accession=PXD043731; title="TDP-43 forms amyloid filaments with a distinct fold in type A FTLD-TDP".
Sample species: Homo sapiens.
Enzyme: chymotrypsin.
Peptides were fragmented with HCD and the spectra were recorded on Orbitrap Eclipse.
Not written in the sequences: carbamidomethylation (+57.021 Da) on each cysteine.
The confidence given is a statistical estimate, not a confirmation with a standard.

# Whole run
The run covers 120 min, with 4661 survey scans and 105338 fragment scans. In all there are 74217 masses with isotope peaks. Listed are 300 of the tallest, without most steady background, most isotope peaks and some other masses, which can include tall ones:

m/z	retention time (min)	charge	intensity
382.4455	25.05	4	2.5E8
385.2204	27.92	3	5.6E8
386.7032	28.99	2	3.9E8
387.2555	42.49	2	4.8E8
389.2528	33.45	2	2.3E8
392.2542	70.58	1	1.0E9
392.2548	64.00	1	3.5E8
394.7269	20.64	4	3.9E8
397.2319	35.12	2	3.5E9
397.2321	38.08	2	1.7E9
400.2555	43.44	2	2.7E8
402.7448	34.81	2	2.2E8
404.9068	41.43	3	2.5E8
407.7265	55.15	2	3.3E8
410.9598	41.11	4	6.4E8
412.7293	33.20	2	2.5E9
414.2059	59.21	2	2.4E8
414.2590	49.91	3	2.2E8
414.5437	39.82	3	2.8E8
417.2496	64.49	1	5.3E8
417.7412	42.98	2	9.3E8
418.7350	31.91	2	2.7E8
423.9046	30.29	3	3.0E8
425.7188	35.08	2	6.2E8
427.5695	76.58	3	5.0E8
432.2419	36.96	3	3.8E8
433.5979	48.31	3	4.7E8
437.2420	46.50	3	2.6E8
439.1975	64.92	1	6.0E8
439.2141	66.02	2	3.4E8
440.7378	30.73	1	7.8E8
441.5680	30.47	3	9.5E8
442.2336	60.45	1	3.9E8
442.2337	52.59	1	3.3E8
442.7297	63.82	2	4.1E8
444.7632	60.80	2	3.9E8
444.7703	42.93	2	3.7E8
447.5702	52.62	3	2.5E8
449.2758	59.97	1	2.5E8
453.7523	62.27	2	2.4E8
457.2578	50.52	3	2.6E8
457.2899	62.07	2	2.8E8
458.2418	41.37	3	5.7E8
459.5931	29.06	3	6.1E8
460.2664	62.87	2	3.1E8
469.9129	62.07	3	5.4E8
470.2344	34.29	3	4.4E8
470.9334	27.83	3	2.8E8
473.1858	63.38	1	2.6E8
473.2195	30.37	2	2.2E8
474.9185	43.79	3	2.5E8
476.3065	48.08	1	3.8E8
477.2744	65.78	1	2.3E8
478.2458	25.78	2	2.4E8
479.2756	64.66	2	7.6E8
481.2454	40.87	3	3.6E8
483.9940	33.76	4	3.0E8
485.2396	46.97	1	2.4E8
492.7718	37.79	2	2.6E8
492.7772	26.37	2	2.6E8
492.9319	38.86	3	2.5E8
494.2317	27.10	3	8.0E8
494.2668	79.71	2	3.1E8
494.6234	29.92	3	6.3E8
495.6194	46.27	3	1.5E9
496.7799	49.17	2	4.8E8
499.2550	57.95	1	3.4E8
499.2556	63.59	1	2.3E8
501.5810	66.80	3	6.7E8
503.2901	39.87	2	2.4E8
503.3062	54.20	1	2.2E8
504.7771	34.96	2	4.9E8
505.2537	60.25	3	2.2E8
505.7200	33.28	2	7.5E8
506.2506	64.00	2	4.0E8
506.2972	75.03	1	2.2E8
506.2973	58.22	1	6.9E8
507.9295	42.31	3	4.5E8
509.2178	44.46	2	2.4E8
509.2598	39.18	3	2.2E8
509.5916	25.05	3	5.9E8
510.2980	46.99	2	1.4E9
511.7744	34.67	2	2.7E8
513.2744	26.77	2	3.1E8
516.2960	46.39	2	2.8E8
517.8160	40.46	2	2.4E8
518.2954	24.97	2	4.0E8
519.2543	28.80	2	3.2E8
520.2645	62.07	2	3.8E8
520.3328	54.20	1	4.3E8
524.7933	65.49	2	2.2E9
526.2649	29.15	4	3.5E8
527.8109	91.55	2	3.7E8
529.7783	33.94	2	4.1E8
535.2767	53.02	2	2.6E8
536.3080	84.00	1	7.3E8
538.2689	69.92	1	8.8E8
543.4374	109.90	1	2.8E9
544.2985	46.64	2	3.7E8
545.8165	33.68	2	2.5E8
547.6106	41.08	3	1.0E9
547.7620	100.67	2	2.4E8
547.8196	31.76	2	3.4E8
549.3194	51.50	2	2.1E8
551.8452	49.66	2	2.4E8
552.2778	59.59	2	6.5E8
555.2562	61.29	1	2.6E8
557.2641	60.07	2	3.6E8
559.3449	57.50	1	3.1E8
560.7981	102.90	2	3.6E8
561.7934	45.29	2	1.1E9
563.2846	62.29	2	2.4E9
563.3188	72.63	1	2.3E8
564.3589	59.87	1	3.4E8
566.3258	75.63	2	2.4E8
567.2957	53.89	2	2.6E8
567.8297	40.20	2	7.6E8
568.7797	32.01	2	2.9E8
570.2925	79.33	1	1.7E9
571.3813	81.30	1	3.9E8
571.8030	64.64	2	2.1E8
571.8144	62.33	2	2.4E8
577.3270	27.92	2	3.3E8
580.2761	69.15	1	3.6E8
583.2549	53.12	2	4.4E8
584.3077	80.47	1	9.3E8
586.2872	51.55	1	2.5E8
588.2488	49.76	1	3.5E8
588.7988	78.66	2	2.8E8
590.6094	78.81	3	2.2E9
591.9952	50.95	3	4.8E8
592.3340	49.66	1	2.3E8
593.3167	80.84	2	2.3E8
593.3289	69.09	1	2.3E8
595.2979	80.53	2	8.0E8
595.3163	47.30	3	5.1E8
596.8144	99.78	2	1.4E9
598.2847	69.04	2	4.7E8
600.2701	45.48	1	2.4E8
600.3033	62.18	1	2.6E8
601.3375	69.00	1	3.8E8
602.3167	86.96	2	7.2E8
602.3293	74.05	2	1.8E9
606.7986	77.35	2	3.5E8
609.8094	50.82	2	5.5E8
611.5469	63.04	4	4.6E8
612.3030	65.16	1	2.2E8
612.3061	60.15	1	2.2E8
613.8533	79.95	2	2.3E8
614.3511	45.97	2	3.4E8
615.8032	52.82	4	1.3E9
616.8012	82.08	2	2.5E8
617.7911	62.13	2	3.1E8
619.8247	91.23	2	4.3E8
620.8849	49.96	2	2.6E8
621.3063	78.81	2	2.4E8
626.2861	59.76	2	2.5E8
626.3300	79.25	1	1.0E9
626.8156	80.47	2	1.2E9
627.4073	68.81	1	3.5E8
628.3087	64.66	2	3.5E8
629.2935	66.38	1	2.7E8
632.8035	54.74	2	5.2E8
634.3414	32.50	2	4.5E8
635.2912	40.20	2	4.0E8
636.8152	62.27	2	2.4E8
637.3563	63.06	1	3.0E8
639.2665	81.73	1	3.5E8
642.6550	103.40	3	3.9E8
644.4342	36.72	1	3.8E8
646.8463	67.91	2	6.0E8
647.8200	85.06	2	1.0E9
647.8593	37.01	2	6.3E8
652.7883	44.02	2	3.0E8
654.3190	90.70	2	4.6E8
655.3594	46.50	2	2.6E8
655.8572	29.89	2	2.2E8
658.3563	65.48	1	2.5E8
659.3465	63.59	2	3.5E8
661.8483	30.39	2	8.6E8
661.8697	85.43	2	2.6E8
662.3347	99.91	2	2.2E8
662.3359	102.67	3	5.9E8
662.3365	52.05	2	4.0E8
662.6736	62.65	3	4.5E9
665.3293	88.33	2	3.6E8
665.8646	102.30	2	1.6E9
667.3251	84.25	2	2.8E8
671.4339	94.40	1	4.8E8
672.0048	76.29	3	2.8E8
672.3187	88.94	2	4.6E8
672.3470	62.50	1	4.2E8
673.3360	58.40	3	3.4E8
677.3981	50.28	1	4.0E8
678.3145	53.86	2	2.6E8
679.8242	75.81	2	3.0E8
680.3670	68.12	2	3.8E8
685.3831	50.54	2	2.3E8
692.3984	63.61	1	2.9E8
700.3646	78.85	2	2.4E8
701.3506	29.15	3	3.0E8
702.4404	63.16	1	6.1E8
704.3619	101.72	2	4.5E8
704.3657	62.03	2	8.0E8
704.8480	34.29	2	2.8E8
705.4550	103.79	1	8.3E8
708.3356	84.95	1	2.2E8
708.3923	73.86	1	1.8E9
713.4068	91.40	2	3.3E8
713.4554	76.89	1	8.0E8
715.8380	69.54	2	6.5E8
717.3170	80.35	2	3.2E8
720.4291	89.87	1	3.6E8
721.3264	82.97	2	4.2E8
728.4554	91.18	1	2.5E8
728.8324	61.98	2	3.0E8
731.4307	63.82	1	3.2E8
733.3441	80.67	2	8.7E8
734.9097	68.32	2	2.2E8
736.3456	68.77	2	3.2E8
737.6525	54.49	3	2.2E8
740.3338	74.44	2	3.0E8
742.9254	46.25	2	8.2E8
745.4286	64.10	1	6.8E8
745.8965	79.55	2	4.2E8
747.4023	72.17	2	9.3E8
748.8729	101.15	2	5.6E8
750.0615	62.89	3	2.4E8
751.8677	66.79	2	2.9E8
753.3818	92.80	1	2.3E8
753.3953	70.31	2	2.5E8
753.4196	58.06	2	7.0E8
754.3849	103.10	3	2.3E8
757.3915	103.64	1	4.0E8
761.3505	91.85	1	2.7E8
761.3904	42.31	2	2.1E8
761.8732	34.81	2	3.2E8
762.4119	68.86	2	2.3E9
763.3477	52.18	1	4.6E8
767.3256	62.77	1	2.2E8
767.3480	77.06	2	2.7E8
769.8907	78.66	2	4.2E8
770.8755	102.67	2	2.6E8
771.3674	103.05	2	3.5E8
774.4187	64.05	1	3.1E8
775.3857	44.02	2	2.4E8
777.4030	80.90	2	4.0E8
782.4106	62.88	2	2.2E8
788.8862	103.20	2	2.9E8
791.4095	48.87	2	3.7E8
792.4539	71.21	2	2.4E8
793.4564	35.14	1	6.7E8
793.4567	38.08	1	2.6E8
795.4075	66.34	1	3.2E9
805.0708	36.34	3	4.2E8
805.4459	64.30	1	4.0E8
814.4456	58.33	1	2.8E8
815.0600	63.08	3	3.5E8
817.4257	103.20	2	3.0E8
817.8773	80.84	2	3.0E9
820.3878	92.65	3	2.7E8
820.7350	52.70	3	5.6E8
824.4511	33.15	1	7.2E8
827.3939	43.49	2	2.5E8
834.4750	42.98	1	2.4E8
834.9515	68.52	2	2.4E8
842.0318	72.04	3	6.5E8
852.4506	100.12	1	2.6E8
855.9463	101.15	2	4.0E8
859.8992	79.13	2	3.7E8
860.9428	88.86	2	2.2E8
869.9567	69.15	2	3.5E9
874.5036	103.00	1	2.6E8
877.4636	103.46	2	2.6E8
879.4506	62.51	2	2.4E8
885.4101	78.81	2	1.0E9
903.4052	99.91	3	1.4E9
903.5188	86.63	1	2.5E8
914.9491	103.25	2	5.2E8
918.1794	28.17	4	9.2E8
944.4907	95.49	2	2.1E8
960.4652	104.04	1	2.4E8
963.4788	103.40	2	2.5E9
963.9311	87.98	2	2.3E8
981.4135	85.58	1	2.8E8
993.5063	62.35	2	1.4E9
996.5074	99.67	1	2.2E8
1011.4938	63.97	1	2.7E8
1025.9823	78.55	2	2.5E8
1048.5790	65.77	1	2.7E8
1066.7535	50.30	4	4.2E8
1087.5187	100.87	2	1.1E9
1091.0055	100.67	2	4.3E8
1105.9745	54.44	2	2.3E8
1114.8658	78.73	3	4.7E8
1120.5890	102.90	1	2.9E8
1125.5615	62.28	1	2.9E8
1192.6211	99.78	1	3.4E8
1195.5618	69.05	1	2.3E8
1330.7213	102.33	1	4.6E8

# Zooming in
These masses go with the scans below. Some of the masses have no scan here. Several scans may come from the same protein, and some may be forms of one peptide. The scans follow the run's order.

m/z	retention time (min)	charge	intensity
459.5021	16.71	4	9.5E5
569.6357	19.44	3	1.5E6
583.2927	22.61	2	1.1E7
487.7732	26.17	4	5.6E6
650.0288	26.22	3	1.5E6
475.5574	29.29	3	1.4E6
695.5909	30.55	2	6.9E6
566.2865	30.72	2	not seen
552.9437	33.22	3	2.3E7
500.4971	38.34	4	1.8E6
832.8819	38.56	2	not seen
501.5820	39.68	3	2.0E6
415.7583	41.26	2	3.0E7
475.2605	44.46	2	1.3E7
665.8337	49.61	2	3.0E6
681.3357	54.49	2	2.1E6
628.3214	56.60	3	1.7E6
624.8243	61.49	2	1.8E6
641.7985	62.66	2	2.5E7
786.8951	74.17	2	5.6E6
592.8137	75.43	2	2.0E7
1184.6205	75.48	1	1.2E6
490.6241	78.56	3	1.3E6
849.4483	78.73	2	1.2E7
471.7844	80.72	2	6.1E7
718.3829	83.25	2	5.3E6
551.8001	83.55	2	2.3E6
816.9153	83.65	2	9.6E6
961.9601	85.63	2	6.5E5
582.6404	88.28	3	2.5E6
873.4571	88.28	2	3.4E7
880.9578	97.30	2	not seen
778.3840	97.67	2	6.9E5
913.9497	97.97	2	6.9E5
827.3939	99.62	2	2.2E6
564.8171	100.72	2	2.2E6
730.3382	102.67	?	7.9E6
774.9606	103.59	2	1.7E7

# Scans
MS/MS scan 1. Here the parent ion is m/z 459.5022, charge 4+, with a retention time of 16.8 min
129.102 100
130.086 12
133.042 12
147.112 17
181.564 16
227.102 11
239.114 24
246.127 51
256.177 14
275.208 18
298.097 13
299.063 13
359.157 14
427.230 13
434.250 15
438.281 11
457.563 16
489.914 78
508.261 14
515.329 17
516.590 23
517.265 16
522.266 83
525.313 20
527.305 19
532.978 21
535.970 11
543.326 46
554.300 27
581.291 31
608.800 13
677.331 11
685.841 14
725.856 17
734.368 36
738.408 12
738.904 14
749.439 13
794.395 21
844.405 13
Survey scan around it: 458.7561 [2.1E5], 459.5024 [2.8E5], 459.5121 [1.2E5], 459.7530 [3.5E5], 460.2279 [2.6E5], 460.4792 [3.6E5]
Call: RVISSIEQKTDTSDKK (90%)
From: 14-3-3 protein theta (YWHAQ, P27348)
Annotation: y1-H2O 129.102, y1-NH3 130.086, y1 147.112, b2 256.177, y2 275.208, b4-H2O 438.281, a5 515.329, y9-NH3^2 517.265, b5-H2O 525.313, b5 543.326, y10-H2O^2 581.291, y7 794.395

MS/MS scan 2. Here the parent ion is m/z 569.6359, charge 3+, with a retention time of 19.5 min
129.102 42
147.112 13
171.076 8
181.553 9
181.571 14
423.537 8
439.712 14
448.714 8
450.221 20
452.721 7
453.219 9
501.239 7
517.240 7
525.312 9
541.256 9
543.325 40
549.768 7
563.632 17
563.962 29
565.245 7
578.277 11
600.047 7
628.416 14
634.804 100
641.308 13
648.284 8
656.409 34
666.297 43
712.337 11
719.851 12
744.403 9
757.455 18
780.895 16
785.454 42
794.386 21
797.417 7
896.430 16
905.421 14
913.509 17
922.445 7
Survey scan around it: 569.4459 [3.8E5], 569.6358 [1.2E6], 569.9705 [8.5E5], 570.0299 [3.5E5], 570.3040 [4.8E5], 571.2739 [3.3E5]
Relative to scan 1, the neutral mass is about 128.09 Da lighter. Recurring here: that scan's b5 and y1. Shifted by that mass: scan 1's y7 to 666.297 (y6 here).
Call: RVISSIEQKTDTSDK (99%)
From: 14-3-3 protein theta (YWHAQ, P27348)
Annotation: y1-H2O 129.102, y1 147.112, y4 450.221, y8-H2O^2 452.721, y8-NH3^2 453.219, y9-H2O^2 517.240, b5-H2O 525.312, b5 543.325, prec-H2O^3 563.632, prec-NH3^3 563.962, y5 565.245, a6 628.416, y6-H2O 648.284, b6 656.409, y6 666.297, a7 757.455, b14^2 780.895, b7 785.454, y7 794.386, y8-NH3 905.421, b8 913.509, y8 922.445

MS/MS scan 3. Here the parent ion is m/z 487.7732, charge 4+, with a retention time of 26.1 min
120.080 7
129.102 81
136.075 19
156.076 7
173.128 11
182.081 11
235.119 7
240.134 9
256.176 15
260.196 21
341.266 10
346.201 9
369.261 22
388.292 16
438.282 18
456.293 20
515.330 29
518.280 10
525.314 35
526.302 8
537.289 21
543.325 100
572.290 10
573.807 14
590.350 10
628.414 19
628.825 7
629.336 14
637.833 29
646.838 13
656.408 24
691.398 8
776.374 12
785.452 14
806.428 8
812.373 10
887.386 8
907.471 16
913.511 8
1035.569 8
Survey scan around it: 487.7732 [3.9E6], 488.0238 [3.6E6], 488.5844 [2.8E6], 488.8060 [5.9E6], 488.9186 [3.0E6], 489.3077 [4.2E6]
Against scan 1, this peptide measures about 113.08 Da heavier. Recurring here: scan 1's b2 and b5. Shifted by that mass: that scan's y1 to 260.196 (y2 here), y2 to 388.292 (y3 here), y7 to 907.471 (y8 here).
Call: RVISSIEQKTDTSDKKL (99%)
From: 14-3-3 protein theta (YWHAQ, P27348)
Annotation: b2-NH3^2 120.080, b2 256.176, y2 260.196, a3 341.266, y6^2 346.201, b3 369.261, y3 388.292, b4-H2O 438.282, b4 456.293, a5 515.330, b5-H2O 525.314, b5-NH3 526.302, b5 543.325, y10-NH3^2 573.807, y5 590.350, a6 628.414, y11-H2O^2 637.833, y11^2 646.838, b6 656.408, y6 691.398, b7 785.452, y7 806.428, y8 907.471, b8 913.511, y9 1035.569

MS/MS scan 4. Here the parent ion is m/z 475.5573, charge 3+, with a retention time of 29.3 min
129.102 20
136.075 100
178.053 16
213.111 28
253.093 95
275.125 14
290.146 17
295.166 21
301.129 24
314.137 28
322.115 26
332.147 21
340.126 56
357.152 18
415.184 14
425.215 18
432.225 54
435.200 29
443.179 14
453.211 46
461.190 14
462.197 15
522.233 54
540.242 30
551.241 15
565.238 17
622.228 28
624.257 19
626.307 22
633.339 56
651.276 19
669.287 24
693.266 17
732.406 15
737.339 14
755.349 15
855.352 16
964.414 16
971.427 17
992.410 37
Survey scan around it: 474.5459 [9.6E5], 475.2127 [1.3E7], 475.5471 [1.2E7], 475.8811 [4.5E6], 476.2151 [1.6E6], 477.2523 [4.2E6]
Call: RYLAEVACGDDR (99%)
From: 14-3-3 protein theta (YWHAQ, P27348)
Annotation: Y immonium 136.075, y2 290.146, y8^2 461.190, y4 462.197, y5 622.228, b5 633.339, y6 693.266, b6 732.406, y9 992.410

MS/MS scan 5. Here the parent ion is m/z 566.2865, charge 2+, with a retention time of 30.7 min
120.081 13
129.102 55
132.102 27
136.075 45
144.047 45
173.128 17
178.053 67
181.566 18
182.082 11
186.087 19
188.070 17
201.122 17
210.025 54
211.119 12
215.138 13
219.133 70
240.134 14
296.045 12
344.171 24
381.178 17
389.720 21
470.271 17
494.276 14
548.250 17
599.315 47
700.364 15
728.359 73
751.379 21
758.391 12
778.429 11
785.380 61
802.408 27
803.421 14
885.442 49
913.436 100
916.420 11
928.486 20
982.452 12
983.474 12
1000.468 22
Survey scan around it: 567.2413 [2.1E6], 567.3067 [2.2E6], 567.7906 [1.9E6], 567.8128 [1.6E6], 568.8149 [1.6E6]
Call: ARLEEEGQSL (99%)
From: Glial fibrillary acidic protein (GFAP, P14136)
Annotation: y1 132.102, int. GQ 186.087, y2-H2O 201.122, b2-NH3 211.119, y2 219.133, b4 470.271, b5 599.315, a6 700.364, b6 728.359, b7 785.380, a8 885.442, b8 913.436, b9-H2O 982.452, b9 1000.468

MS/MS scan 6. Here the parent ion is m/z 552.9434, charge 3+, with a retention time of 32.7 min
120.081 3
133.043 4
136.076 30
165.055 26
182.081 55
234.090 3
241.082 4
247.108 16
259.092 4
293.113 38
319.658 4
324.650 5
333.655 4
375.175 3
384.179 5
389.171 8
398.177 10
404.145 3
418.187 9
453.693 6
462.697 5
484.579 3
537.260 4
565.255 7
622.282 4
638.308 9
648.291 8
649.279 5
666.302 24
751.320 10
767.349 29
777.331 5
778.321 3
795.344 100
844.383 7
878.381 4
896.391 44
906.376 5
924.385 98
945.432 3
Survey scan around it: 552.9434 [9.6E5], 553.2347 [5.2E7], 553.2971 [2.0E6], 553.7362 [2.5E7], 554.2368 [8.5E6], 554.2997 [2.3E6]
Call: no peptide assigned

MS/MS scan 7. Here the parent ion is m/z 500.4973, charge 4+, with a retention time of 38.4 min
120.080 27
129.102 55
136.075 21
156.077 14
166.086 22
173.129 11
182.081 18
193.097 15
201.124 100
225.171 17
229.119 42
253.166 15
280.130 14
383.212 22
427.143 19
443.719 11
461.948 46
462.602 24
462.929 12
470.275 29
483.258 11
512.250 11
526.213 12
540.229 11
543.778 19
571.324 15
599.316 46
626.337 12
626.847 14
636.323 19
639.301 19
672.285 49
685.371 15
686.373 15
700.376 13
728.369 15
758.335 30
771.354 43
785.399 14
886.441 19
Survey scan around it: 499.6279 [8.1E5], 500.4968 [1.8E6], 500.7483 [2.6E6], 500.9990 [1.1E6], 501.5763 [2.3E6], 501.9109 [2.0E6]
Against scan 5, this peptide measures about 867.40 Da heavier. Shared peaks include that scan's b4, b5 and b6.
Call: ARLEEEGQSLKDEMARH (99%)
From: Glial fibrillary acidic protein (GFAP, P14136)
Annotation: y1 156.077, y3 383.212, y7^2 443.719, b4 470.275, y9^2 543.778, a5 571.324, b5 599.316, y11^2 636.323, b6 728.369, y6 758.335, b7 785.399, y7 886.441

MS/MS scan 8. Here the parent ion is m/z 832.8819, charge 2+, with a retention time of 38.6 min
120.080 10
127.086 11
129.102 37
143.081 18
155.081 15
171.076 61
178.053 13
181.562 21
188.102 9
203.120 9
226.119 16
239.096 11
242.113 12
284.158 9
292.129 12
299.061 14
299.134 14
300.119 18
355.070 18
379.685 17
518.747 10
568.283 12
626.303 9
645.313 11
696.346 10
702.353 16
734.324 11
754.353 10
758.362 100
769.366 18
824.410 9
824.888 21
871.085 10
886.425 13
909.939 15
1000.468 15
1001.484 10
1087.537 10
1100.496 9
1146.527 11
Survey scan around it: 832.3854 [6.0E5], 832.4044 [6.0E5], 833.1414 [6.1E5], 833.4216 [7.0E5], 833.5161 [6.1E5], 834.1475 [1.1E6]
Call: no reliable match

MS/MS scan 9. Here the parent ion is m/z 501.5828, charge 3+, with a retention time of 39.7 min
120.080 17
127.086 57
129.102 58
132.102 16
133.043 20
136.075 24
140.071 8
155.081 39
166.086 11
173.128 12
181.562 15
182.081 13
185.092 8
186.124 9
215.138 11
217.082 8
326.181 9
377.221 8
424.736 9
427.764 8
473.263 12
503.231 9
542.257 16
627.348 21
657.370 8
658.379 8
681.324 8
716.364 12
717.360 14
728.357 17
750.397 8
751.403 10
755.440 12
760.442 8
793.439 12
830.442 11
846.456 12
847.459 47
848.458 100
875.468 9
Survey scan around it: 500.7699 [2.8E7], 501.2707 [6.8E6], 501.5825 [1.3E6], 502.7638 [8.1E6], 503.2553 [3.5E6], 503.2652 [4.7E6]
Call: ETSLDTKSVSEGHL (90%)
From: Glial fibrillary acidic protein (GFAP, P14136)
Annotation: y1 132.102, y3 326.181, y5 542.257, y7 728.357

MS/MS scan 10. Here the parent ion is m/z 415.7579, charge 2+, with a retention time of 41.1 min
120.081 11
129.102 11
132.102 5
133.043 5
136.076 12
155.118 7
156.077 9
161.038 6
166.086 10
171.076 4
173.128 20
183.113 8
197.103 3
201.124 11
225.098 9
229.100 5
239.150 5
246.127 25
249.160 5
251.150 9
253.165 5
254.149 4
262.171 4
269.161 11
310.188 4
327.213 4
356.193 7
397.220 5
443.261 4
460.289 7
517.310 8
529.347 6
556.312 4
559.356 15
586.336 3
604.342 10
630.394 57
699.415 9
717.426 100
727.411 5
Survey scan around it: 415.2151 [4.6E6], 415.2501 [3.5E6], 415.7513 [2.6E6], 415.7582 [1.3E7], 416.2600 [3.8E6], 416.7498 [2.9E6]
Call: LSAVRATL (75%) / LSTRQLL (25%)
The evidence is split between these peptides.
From: Actin-related protein 2/3 complex subunit 4 (ARPC4, P59998), if the peptide is right
Annotation, taking the likeliest candidate: y1 132.102, a2 173.128, b2-H2O 183.113, b2 201.124, b3-H2O 254.149, int. AVR 327.213, y4-NH3 443.261, y4 460.289, y5 559.356, y6 630.394, b7 699.415, y7 717.426

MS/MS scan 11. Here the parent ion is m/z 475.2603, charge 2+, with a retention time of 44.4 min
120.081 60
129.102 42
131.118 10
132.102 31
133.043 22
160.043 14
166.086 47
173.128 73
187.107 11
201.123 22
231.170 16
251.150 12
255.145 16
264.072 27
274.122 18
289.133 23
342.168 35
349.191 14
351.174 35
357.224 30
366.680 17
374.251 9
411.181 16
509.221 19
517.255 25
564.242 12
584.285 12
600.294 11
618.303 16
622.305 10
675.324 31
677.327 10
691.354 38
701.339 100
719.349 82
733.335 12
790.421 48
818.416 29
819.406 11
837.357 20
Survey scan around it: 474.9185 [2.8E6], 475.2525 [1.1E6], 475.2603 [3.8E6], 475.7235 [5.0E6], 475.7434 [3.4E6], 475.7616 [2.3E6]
Call: RSICTTVL (90%)
From: 14-3-3 protein theta (YWHAQ, P27348)
Annotation: y1 132.102, C(cam) immonium 133.043, y2 231.170, b6-H2O^2 351.174, b3 357.224, b4 517.255, b5-H2O 600.294, b5 618.303, a6 691.354, b6-H2O 701.339, b6 719.349, a7 790.421, b7 818.416

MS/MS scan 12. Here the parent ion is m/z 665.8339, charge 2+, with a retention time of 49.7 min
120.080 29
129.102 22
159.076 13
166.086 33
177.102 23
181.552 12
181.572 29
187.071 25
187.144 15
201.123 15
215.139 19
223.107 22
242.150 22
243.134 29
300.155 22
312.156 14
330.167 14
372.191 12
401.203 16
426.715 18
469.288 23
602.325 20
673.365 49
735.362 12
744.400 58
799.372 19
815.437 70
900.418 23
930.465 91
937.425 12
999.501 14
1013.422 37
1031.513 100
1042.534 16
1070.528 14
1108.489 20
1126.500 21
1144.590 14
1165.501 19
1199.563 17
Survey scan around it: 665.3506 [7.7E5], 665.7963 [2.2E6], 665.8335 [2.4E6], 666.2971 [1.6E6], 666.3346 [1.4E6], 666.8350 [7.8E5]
Call: ADLTDAAARNAEL (99%)
From: Glial fibrillary acidic protein (GFAP, P14136)
Annotation: a2 159.076, b2 187.071, int. LT-CO 187.144, int. LT 215.139, y2-H2O 243.134, b3 300.155, int. DLT-H2O 312.156, int. DLT 330.167, b4 401.203, y5 602.325, y6 673.365, y7 744.400, y8 815.437, y9 930.465, y10 1031.513, a11 1042.534, b11 1070.528, y11 1144.590, b12 1199.563
Probable co-eluting peptide: GFICRESSGGGGF (2+, m/z 665.80): y1 166.086, y2 223.107, b8 937.425, b11 1108.489, y11 1126.500, b12 1165.501

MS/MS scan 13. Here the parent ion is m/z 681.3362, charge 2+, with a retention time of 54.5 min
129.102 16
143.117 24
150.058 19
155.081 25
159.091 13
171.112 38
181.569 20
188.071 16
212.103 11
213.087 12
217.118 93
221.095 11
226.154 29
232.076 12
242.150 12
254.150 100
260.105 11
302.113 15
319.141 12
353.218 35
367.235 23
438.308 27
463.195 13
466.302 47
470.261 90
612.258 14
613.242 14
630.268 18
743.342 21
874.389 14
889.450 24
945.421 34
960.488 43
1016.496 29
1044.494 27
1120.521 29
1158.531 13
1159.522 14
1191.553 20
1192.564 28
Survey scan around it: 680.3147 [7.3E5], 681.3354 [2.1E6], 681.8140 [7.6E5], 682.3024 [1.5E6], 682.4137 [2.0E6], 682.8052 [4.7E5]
Call: VAACANQRPDLF (90%)
From: Prolyl endopeptidase (PREP, P48147)
Annotation: a2 143.117, b2 171.112, b3 242.150, y7 889.450, y8 960.488, y9 1120.521, y10 1191.553, y10 M+1 1192.564

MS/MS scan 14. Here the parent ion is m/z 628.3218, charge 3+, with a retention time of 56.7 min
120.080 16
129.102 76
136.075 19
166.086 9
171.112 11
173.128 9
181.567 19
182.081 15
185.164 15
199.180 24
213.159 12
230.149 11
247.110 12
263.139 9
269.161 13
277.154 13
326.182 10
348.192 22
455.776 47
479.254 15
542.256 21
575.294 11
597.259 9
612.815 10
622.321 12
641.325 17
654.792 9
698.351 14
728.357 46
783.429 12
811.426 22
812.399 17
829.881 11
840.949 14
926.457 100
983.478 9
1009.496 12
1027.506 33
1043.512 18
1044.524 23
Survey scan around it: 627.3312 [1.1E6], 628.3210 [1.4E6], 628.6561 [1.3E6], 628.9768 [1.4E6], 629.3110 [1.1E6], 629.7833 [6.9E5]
Relative to scan 9, this peptide measures about 380.22 Da heavier. The peaks in common include scan 9's y3, y5 and y7.
Call: (pyro)-QIRETSLDTKSVSEGHL (99%)
From: Glial fibrillary acidic protein (GFAP, P14136)
Annotation: int. TK 230.149, y2 269.161, y3 326.182, y9^2 479.254, y5 542.256, b11-H2O^2 612.815, prec-H2O^3 622.321, y6 641.325, b6 698.351, y7 728.357, b7 811.426, b8 926.457, b9-H2O 1009.496, b9 1027.506

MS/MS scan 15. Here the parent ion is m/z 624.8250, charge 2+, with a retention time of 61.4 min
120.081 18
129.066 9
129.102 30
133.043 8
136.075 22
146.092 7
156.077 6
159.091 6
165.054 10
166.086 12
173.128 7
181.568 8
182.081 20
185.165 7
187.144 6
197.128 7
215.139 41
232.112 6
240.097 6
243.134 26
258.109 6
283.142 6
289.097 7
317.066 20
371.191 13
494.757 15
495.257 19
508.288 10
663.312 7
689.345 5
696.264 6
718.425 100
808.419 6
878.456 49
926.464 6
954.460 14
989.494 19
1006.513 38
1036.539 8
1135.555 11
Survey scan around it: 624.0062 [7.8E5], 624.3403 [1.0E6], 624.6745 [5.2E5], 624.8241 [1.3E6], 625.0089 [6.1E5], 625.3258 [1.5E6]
Call: LEQCPIRGLY (99%)
From: Prolyl endopeptidase (PREP, P48147)
Annotation: C(cam) immonium 133.043, Y immonium 136.075, y1 182.081, a2 215.139, int. EQ-H2O 240.097, b2 243.134, int. EQ 258.109, int. QC 289.097, b3 371.191, y4 508.288, y6 718.425, y7 878.456, y8-NH3 989.494, y8 1006.513, y9 1135.555

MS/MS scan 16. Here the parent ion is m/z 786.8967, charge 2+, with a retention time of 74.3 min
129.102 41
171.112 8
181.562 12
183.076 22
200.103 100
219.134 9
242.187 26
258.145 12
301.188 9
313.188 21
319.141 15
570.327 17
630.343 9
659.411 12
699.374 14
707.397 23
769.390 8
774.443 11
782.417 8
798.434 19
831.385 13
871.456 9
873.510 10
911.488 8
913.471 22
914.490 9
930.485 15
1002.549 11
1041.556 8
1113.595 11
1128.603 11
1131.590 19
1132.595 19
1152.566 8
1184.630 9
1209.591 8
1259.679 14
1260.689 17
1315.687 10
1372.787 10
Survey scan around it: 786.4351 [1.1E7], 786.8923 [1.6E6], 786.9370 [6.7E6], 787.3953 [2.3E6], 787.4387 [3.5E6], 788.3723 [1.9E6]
Call: QEALARLEEEGQSL (60%)
From: Glial fibrillary acidic protein (GFAP, P14136), if the peptide is right
Annotation: y2 219.134, b8 911.488, b10-NH3 1152.566, b11-NH3 1209.591, y12 1315.687
Probable co-eluting peptide: AQLKEEVDKAASGLL (2+, m/z 786.44): b2 200.103, b3 313.188, b5 570.327, y7 659.411, b7 798.434, y9 873.510, y10 1002.549, b9 1041.556, y11 1131.590, y12 1259.679

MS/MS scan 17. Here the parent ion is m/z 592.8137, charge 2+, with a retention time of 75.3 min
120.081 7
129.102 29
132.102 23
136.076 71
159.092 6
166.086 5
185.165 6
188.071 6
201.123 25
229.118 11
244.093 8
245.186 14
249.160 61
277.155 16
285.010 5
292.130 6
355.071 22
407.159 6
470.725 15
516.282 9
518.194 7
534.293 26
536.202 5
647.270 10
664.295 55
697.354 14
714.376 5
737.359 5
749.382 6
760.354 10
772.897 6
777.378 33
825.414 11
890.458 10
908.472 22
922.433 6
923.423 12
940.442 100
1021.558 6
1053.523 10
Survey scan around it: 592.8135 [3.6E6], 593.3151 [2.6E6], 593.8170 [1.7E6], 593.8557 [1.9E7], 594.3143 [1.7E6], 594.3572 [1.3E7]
Call: YLKEYQDLL (90%)
Annotation: y1 132.102, Y immonium 136.076, int. DL-CO 201.123, int. DL 229.118, int. QD 244.093, y2 245.186, a2 249.160, b2 277.155, int. YQ 292.130, int. YQD 407.159, b7^2 470.725, b4-H2O 516.282, b4 534.293, int. EYQD 536.202, b5 697.354, b6 825.414, y7-H2O 890.458, y7 908.472, b7-H2O 922.433, b7-NH3 923.423, b7 940.442, y8 1021.558, b8 1053.523

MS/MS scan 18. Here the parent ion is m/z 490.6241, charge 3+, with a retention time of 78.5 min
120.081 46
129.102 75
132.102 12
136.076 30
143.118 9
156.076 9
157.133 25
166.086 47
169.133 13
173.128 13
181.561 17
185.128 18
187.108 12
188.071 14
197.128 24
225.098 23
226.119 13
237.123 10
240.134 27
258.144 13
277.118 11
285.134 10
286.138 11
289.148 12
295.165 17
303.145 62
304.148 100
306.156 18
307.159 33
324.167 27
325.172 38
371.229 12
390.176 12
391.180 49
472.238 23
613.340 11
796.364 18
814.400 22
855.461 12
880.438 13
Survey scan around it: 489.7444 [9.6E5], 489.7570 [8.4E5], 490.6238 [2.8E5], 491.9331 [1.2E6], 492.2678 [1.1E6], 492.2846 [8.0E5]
Call: IAVKQADEIEKIL (75%)
From: Actin-related protein 2/3 complex subunit 4 (ARPC4, P59998), if the peptide is right
Annotation: y1 132.102, a2 157.133, b2 185.128, b11^2 613.340, b8 855.461

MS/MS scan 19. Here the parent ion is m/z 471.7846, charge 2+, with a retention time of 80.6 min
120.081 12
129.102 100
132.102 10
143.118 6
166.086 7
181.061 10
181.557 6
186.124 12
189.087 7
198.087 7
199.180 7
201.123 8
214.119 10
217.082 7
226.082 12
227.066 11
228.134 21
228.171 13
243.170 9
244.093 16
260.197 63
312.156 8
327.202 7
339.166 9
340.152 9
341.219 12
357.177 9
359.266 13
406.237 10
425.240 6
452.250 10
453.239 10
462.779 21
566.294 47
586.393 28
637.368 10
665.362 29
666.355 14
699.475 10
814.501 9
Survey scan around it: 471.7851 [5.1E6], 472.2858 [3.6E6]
Call: QDLLNVKL (99%)
From: Glial fibrillary acidic protein (GFAP, P14136)
Annotation: y1 132.102, int. NV-CO 186.124, int. NV 214.119, b2-H2O 226.082, b2-NH3 227.066, int. LN 228.134, int. VK 228.171, y2-NH3 243.170, b2 244.093, y2 260.197, int. LNV 327.202, b3-H2O 339.166, b3-NH3 340.152, int. LLN 341.219, b3 357.177, y3 359.266, b7^2 406.237, b4-H2O 452.250, b4-NH3 453.239, prec-H2O^2 462.779, b5-H2O 566.294, y5 586.393, b6-H2O 665.362, y6 699.475, y7 814.501

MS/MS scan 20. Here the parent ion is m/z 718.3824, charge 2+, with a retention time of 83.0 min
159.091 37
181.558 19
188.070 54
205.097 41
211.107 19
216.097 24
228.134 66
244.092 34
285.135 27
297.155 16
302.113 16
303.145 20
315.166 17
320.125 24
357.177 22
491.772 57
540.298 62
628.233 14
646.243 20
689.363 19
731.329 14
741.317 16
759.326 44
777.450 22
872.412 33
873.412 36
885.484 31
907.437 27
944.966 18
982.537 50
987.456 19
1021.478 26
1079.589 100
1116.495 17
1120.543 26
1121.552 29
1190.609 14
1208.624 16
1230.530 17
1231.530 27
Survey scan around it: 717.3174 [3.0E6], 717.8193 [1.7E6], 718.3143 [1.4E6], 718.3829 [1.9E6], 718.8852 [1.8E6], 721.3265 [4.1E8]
Call: VQEPPPVSTVVHF (99%)
From: Tensin-3 (TNS3, Q68CZ2)
Annotation: b2-NH3 211.107, b2 228.134, y2-H2O 285.135, y2 303.145, b3 357.177, y9^2 491.772, y10^2 540.298, y6 689.363, y8 885.484, y9 982.537, y10 1079.589, y11 1208.624

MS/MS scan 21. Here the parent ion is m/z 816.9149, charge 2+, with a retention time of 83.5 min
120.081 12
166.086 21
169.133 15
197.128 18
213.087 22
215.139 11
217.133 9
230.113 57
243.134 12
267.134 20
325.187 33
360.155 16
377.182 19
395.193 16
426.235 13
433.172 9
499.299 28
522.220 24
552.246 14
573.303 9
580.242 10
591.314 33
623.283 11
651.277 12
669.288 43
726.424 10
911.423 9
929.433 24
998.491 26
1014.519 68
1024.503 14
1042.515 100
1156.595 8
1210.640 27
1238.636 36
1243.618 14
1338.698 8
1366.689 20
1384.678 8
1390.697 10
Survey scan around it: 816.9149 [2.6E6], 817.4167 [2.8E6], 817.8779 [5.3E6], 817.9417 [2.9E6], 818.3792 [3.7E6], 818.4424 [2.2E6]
Call: EGEENRITIPVQTF (90%)
From: Glial fibrillary acidic protein (GFAP, P14136)
Annotation: F immonium 120.081, y1 166.086, y2 267.134, int. PVQ 325.187, y3-H2O 377.182, y3 395.193, int. PVQT 426.235, y5-H2O 573.303, y5 591.314, b8-H2O 911.423, b8 929.433, a9 1014.519, b9-H2O 1024.503, b9 1042.515, a11 1210.640, b11 1238.636, a12 1338.698, b12 1366.689

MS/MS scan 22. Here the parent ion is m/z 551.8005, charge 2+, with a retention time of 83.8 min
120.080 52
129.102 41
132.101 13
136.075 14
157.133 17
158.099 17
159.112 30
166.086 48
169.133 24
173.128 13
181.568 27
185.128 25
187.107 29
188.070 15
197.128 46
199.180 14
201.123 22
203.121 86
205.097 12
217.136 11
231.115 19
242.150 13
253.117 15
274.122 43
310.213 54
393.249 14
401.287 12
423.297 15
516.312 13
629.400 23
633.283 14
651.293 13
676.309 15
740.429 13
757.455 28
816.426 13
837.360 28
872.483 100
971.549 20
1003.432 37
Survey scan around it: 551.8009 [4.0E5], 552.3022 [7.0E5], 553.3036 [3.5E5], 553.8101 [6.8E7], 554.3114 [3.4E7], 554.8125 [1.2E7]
Call: MVDQLDRIL (99%)
From: Ethanolamine-phosphate phospho-lyase (ETNPPL, Q8TBG4)
Annotation: y1 132.101, a2 203.121, b2 231.115, y3 401.287, y4 516.312, y5 629.400, y6-NH3 740.429, y6 757.455, y7 872.483, y8 971.549

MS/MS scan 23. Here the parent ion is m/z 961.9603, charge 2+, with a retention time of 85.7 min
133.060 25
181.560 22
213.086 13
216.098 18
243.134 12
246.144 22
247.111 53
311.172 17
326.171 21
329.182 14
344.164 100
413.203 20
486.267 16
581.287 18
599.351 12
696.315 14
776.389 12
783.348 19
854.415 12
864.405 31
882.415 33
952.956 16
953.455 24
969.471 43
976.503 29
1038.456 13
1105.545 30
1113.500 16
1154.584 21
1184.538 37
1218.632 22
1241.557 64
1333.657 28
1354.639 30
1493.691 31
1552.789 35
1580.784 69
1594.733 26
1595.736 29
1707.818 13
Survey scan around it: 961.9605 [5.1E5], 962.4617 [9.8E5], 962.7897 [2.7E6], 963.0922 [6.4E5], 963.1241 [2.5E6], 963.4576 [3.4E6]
Call: QSLTCDLESLRGTNESL (98%)
From: Glial fibrillary acidic protein (GFAP, P14136)
Annotation: b2 216.098, b3-H2O 311.172, b3 329.182, b4-NH3 413.203, int. ESLR 486.267, y7 776.389, y15^2 854.415, prec-H2O^2 952.956, prec-H2O^2 M+1 953.455, y9 976.503, y10 1105.545, y11 1218.632, y12 1333.657, y13 1493.691, y14 1594.733, y14 M+1 1595.736, y15 1707.818

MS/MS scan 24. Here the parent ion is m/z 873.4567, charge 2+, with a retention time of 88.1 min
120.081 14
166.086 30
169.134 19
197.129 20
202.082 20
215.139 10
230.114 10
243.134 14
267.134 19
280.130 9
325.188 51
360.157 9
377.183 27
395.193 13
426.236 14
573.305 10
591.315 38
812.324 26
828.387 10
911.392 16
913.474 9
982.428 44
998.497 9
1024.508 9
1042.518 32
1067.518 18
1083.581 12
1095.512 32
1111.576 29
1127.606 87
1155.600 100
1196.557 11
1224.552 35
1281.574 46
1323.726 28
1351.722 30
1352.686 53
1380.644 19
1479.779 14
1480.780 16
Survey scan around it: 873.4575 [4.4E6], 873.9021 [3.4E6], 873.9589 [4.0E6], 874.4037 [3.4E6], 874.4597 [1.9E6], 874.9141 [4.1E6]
Relative to scan 21, this peptide measures about 113.08 Da heavier. Recurring here: scan 21's y1, y2, y3 and y5. Shifted by that mass: scan 21's b8 to 1042.518 (b9 here), b9 to 1155.600 (b10 here), b11 to 1351.722 (b12 here), b12 to 1479.779 (b13 here).
Call: LEGEENRITIPVQTF (99%)
From: Glial fibrillary acidic protein (GFAP, P14136)
Annotation: F immonium 120.081, y1 166.086, a2 215.139, b2 243.134, y2 267.134, int. PVQ 325.188, y3-H2O 377.183, y3 395.193, int. PVQT 426.236, y5-H2O 573.305, y5 591.315, b7 828.387, b9-H2O 1024.508, b9 1042.518, a10 1127.606, b10 1155.600, a12 1323.726, b12 1351.722, b13 1479.779, b13 M+1 1480.780

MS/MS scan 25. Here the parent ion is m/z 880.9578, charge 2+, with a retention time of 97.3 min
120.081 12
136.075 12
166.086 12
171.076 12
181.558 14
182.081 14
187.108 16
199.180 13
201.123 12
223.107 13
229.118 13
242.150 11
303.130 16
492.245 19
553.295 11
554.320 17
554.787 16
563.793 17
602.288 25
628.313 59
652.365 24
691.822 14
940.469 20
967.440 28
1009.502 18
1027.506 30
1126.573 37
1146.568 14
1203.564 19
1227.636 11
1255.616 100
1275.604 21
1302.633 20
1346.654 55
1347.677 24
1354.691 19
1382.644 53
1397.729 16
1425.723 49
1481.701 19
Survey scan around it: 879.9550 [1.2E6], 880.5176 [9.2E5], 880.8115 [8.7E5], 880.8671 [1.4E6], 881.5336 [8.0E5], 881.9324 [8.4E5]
Call: LLERPTDDSVEVAIGF (99%)
From: Pre-mRNA-splicing factor CWC22 homolog (CWC22, Q9HCG8)
Annotation: F immonium 120.081, y1 166.086, int. SV 187.108, a2 199.180, int. VE-CO 201.123, y2 223.107, int. VE 229.118, int. AIG 242.150, b10-H2O^2 554.787, b10^2 563.793, b11^2 628.313, b8 940.469, b9-H2O 1009.502, b9 1027.506, b10 1126.573, b11 1255.616, b12 1354.691, a13 1397.729, b13 1425.723

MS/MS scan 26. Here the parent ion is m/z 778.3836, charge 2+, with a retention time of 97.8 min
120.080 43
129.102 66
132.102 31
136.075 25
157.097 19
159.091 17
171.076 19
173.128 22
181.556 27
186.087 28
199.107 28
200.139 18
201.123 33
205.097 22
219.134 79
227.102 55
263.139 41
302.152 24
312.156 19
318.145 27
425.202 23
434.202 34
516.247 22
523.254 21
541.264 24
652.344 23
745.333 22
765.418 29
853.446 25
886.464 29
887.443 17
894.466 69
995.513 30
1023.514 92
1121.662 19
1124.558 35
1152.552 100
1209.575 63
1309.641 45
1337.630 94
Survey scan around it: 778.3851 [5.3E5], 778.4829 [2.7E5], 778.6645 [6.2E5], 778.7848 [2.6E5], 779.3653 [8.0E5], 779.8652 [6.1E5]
Relative to scan 5, the neutral mass is about 424.19 Da heavier. Recurring here: that scan's y1 and y2. Shifted by that mass: scan 5's b4 to 894.466 (b8 here), b5 to 1023.514 (b9 here), b6 to 1152.552 (b10 here), b7 to 1209.575 (b11 here), b8 to 1337.630 (b12 here).
Call: (pyro)-QEALARLEEEGQSL (99%)
From: Glial fibrillary acidic protein (GFAP, P14136)
Annotation: y1 132.102, int. GQ 186.087, y2-H2O 201.123, y2 219.134, b4 425.202, b6 652.344, b7 765.418, b8 894.466, a9 995.513, b9 1023.514, a10 1124.558, b10 1152.552, b11 1209.575, a12 1309.641, b12 1337.630

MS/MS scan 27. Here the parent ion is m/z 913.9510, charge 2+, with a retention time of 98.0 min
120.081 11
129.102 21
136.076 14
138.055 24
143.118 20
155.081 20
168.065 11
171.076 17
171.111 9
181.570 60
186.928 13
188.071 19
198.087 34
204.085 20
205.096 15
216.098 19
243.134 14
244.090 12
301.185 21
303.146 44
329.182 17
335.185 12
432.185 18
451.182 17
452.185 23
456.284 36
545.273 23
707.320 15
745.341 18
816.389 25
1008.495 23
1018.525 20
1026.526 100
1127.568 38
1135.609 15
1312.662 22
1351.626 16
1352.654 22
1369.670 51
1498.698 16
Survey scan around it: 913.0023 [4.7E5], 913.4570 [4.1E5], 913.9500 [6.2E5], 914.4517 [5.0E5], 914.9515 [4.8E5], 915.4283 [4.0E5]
Call: ASGLEGGQTPIAAEIEHF (99%)
From: Sodium/potassium-transporting ATPase subunit alpha-1 (ATP1A1, P05023)
Annotation: F immonium 120.081, int. GL-CO 143.118, int. GL 171.111, b3-H2O 198.087, b3 216.098, int. LE 243.134, a4 301.185, y2 303.146, b4 329.182, y3 432.185, y4 545.273, y6 745.341, y7 816.389, y9 1026.526, y10 1127.568, y12 1312.662, y13-NH3 1352.654, y13 1369.670, y14 1498.698

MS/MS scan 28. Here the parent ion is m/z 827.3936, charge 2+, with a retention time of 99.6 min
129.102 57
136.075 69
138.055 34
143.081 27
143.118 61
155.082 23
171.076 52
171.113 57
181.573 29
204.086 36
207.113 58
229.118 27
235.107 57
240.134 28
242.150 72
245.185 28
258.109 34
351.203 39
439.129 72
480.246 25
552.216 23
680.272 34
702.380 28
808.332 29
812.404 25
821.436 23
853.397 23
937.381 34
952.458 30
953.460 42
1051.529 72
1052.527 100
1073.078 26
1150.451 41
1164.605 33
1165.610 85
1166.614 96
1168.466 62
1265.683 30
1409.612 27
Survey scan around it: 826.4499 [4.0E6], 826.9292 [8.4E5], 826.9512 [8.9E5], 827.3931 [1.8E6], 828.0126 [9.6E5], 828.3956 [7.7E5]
Call: YCDLQQESSGIAGIL (99%)
From: Prolyl endopeptidase (PREP, P48147)
Annotation: Y immonium 136.075, int. GIA 242.150, y2 245.185, b3 439.129, b4 552.216, b5 680.272, b6 808.332, b7 937.381, b10-H2O 1150.451, b10 1168.466, b13 1409.612

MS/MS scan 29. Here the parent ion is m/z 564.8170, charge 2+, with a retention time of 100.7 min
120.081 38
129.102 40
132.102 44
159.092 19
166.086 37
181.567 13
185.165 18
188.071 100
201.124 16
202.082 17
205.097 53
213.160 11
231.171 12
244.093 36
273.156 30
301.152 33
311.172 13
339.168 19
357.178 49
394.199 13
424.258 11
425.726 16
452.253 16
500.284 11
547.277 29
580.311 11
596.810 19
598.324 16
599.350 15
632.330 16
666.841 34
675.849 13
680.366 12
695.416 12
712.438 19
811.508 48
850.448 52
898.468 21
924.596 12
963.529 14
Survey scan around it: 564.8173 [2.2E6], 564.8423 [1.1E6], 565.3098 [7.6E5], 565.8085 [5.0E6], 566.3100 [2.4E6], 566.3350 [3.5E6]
Call: ENLIAGVSGGVL (90%)
From: Solute carrier family 25 member 32 (SLC25A32, Q9H2D1)
Annotation: y1 132.102, int. SGG 202.082, y2-H2O 213.160, y2 231.171, b2 244.093, int. GVSG 301.152, b3-H2O 339.168, b3 357.178, b4-H2O 452.253, b6-H2O 580.311, b6 598.324, b7-NH3 680.366, b10 898.468

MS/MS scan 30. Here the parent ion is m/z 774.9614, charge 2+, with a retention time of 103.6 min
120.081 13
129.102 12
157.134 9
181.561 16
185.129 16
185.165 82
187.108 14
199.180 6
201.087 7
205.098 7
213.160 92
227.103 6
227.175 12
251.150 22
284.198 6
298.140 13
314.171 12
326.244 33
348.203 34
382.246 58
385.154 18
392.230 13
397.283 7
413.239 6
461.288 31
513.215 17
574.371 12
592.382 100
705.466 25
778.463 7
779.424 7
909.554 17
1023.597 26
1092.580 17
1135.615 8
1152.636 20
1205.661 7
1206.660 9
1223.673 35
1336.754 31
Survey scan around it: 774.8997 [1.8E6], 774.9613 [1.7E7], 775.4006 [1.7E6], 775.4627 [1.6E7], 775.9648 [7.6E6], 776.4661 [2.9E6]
Call: VILAENGFLPIHLL (99%)
From: Sodium/potassium-transporting ATPase subunit alpha-1 (ATP1A1, P05023)
Annotation: F immonium 120.081, int. LA-CO 157.134, int. LA 185.129, a2 185.165, int. AE 201.087, int. GF 205.098, b2 213.160, y2-H2O 227.175, int. IH 251.150, int. LAE 314.171, b3 326.244, int. PIH 348.203, y3 382.246, b4 397.283, int. LPIH 461.288, y5 592.382, y6 705.466, y8 909.554, y9 1023.597, y10-NH3 1135.615, y10 1152.636, y11-H2O 1205.661, y11-NH3 1206.660, y11 1223.673, y12 1336.754

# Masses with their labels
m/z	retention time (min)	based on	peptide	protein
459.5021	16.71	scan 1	RVISSIEQKTDTSDKK	YWHAQ
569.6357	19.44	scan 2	RVISSIEQKTDTSDK	YWHAQ
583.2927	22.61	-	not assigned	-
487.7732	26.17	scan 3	RVISSIEQKTDTSDKKL	YWHAQ
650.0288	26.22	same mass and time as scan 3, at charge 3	RVISSIEQKTDTSDKKL	YWHAQ
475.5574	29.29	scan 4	RYLAEVACGDDR	YWHAQ
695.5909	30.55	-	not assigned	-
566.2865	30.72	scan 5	ARLEEEGQSL	GFAP
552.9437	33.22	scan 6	not assigned	-
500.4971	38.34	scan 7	ARLEEEGQSLKDEMARH	GFAP
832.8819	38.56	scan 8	not assigned	-
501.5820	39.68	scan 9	ETSLDTKSVSEGHL	GFAP
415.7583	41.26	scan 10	LSAVRATL (uncertain)	ARPC4, if the peptide is right
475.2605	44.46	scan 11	RSICTTVL	YWHAQ
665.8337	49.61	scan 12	ADLTDAAARNAEL	GFAP
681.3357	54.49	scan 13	VAACANQRPDLF	PREP
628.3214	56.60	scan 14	(pyro)-QIRETSLDTKSVSEGHL	GFAP
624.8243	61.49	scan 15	LEQCPIRGLY	PREP
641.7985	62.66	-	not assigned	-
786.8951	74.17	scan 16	QEALARLEEEGQSL (uncertain)	GFAP, if the peptide is right
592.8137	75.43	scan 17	YLKEYQDLL	-
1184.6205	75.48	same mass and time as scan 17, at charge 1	YLKEYQDLL	-
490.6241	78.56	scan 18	IAVKQADEIEKIL (uncertain)	ARPC4, if the peptide is right
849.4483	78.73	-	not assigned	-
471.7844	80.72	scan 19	QDLLNVKL	GFAP
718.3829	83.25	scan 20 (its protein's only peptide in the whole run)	VQEPPPVSTVVHF	TNS3 (rests on one peptide)
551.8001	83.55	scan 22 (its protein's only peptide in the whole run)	MVDQLDRIL	ETNPPL (rests on one peptide)
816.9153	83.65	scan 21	EGEENRITIPVQTF	GFAP
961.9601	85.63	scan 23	QSLTCDLESLRGTNESL	GFAP
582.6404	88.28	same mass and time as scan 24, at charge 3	LEGEENRITIPVQTF	GFAP
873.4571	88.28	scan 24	LEGEENRITIPVQTF	GFAP
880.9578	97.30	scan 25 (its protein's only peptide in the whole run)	LLERPTDDSVEVAIGF	CWC22 (rests on one peptide)
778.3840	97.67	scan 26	(pyro)-QEALARLEEEGQSL	GFAP
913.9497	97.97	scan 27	ASGLEGGQTPIAAEIEHF	ATP1A1
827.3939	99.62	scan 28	YCDLQQESSGIAGIL	PREP
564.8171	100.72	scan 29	ENLIAGVSGGVL	SLC25A32
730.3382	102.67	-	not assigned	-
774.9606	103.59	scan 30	VILAENGFLPIHLL	ATP1A1

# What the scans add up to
- Scans 1, 2, 3, 4 and 11: 5 peptides of 14-3-3 protein theta (YWHAQ, P27348). These scans cover residues 60-76, 91-98 and 127-138 of its 245 residues.
- Scans 5, 7, 9, 12, 14, 19, 21, 23, 24 and 26: 10 peptides of Glial fibrillary acidic protein (GFAP, P14136). These scans cover residues 262-274, 290-306, 325-345, 350-357, 370-384 and 388-404 of its 432 residues. Scan 16 may belong here too.
- Scans 13, 15 and 28: 3 peptides of Prolyl endopeptidase (PREP, P48147). These scans cover residues 54-63, 263-277 and 560-571 of its 710 residues.
- Scans 27 and 30: 2 peptides of Sodium/potassium-transporting ATPase subunit alpha-1 (ATP1A1, P05023). These scans cover residues 274-291 and 871-884 of its 1023 residues.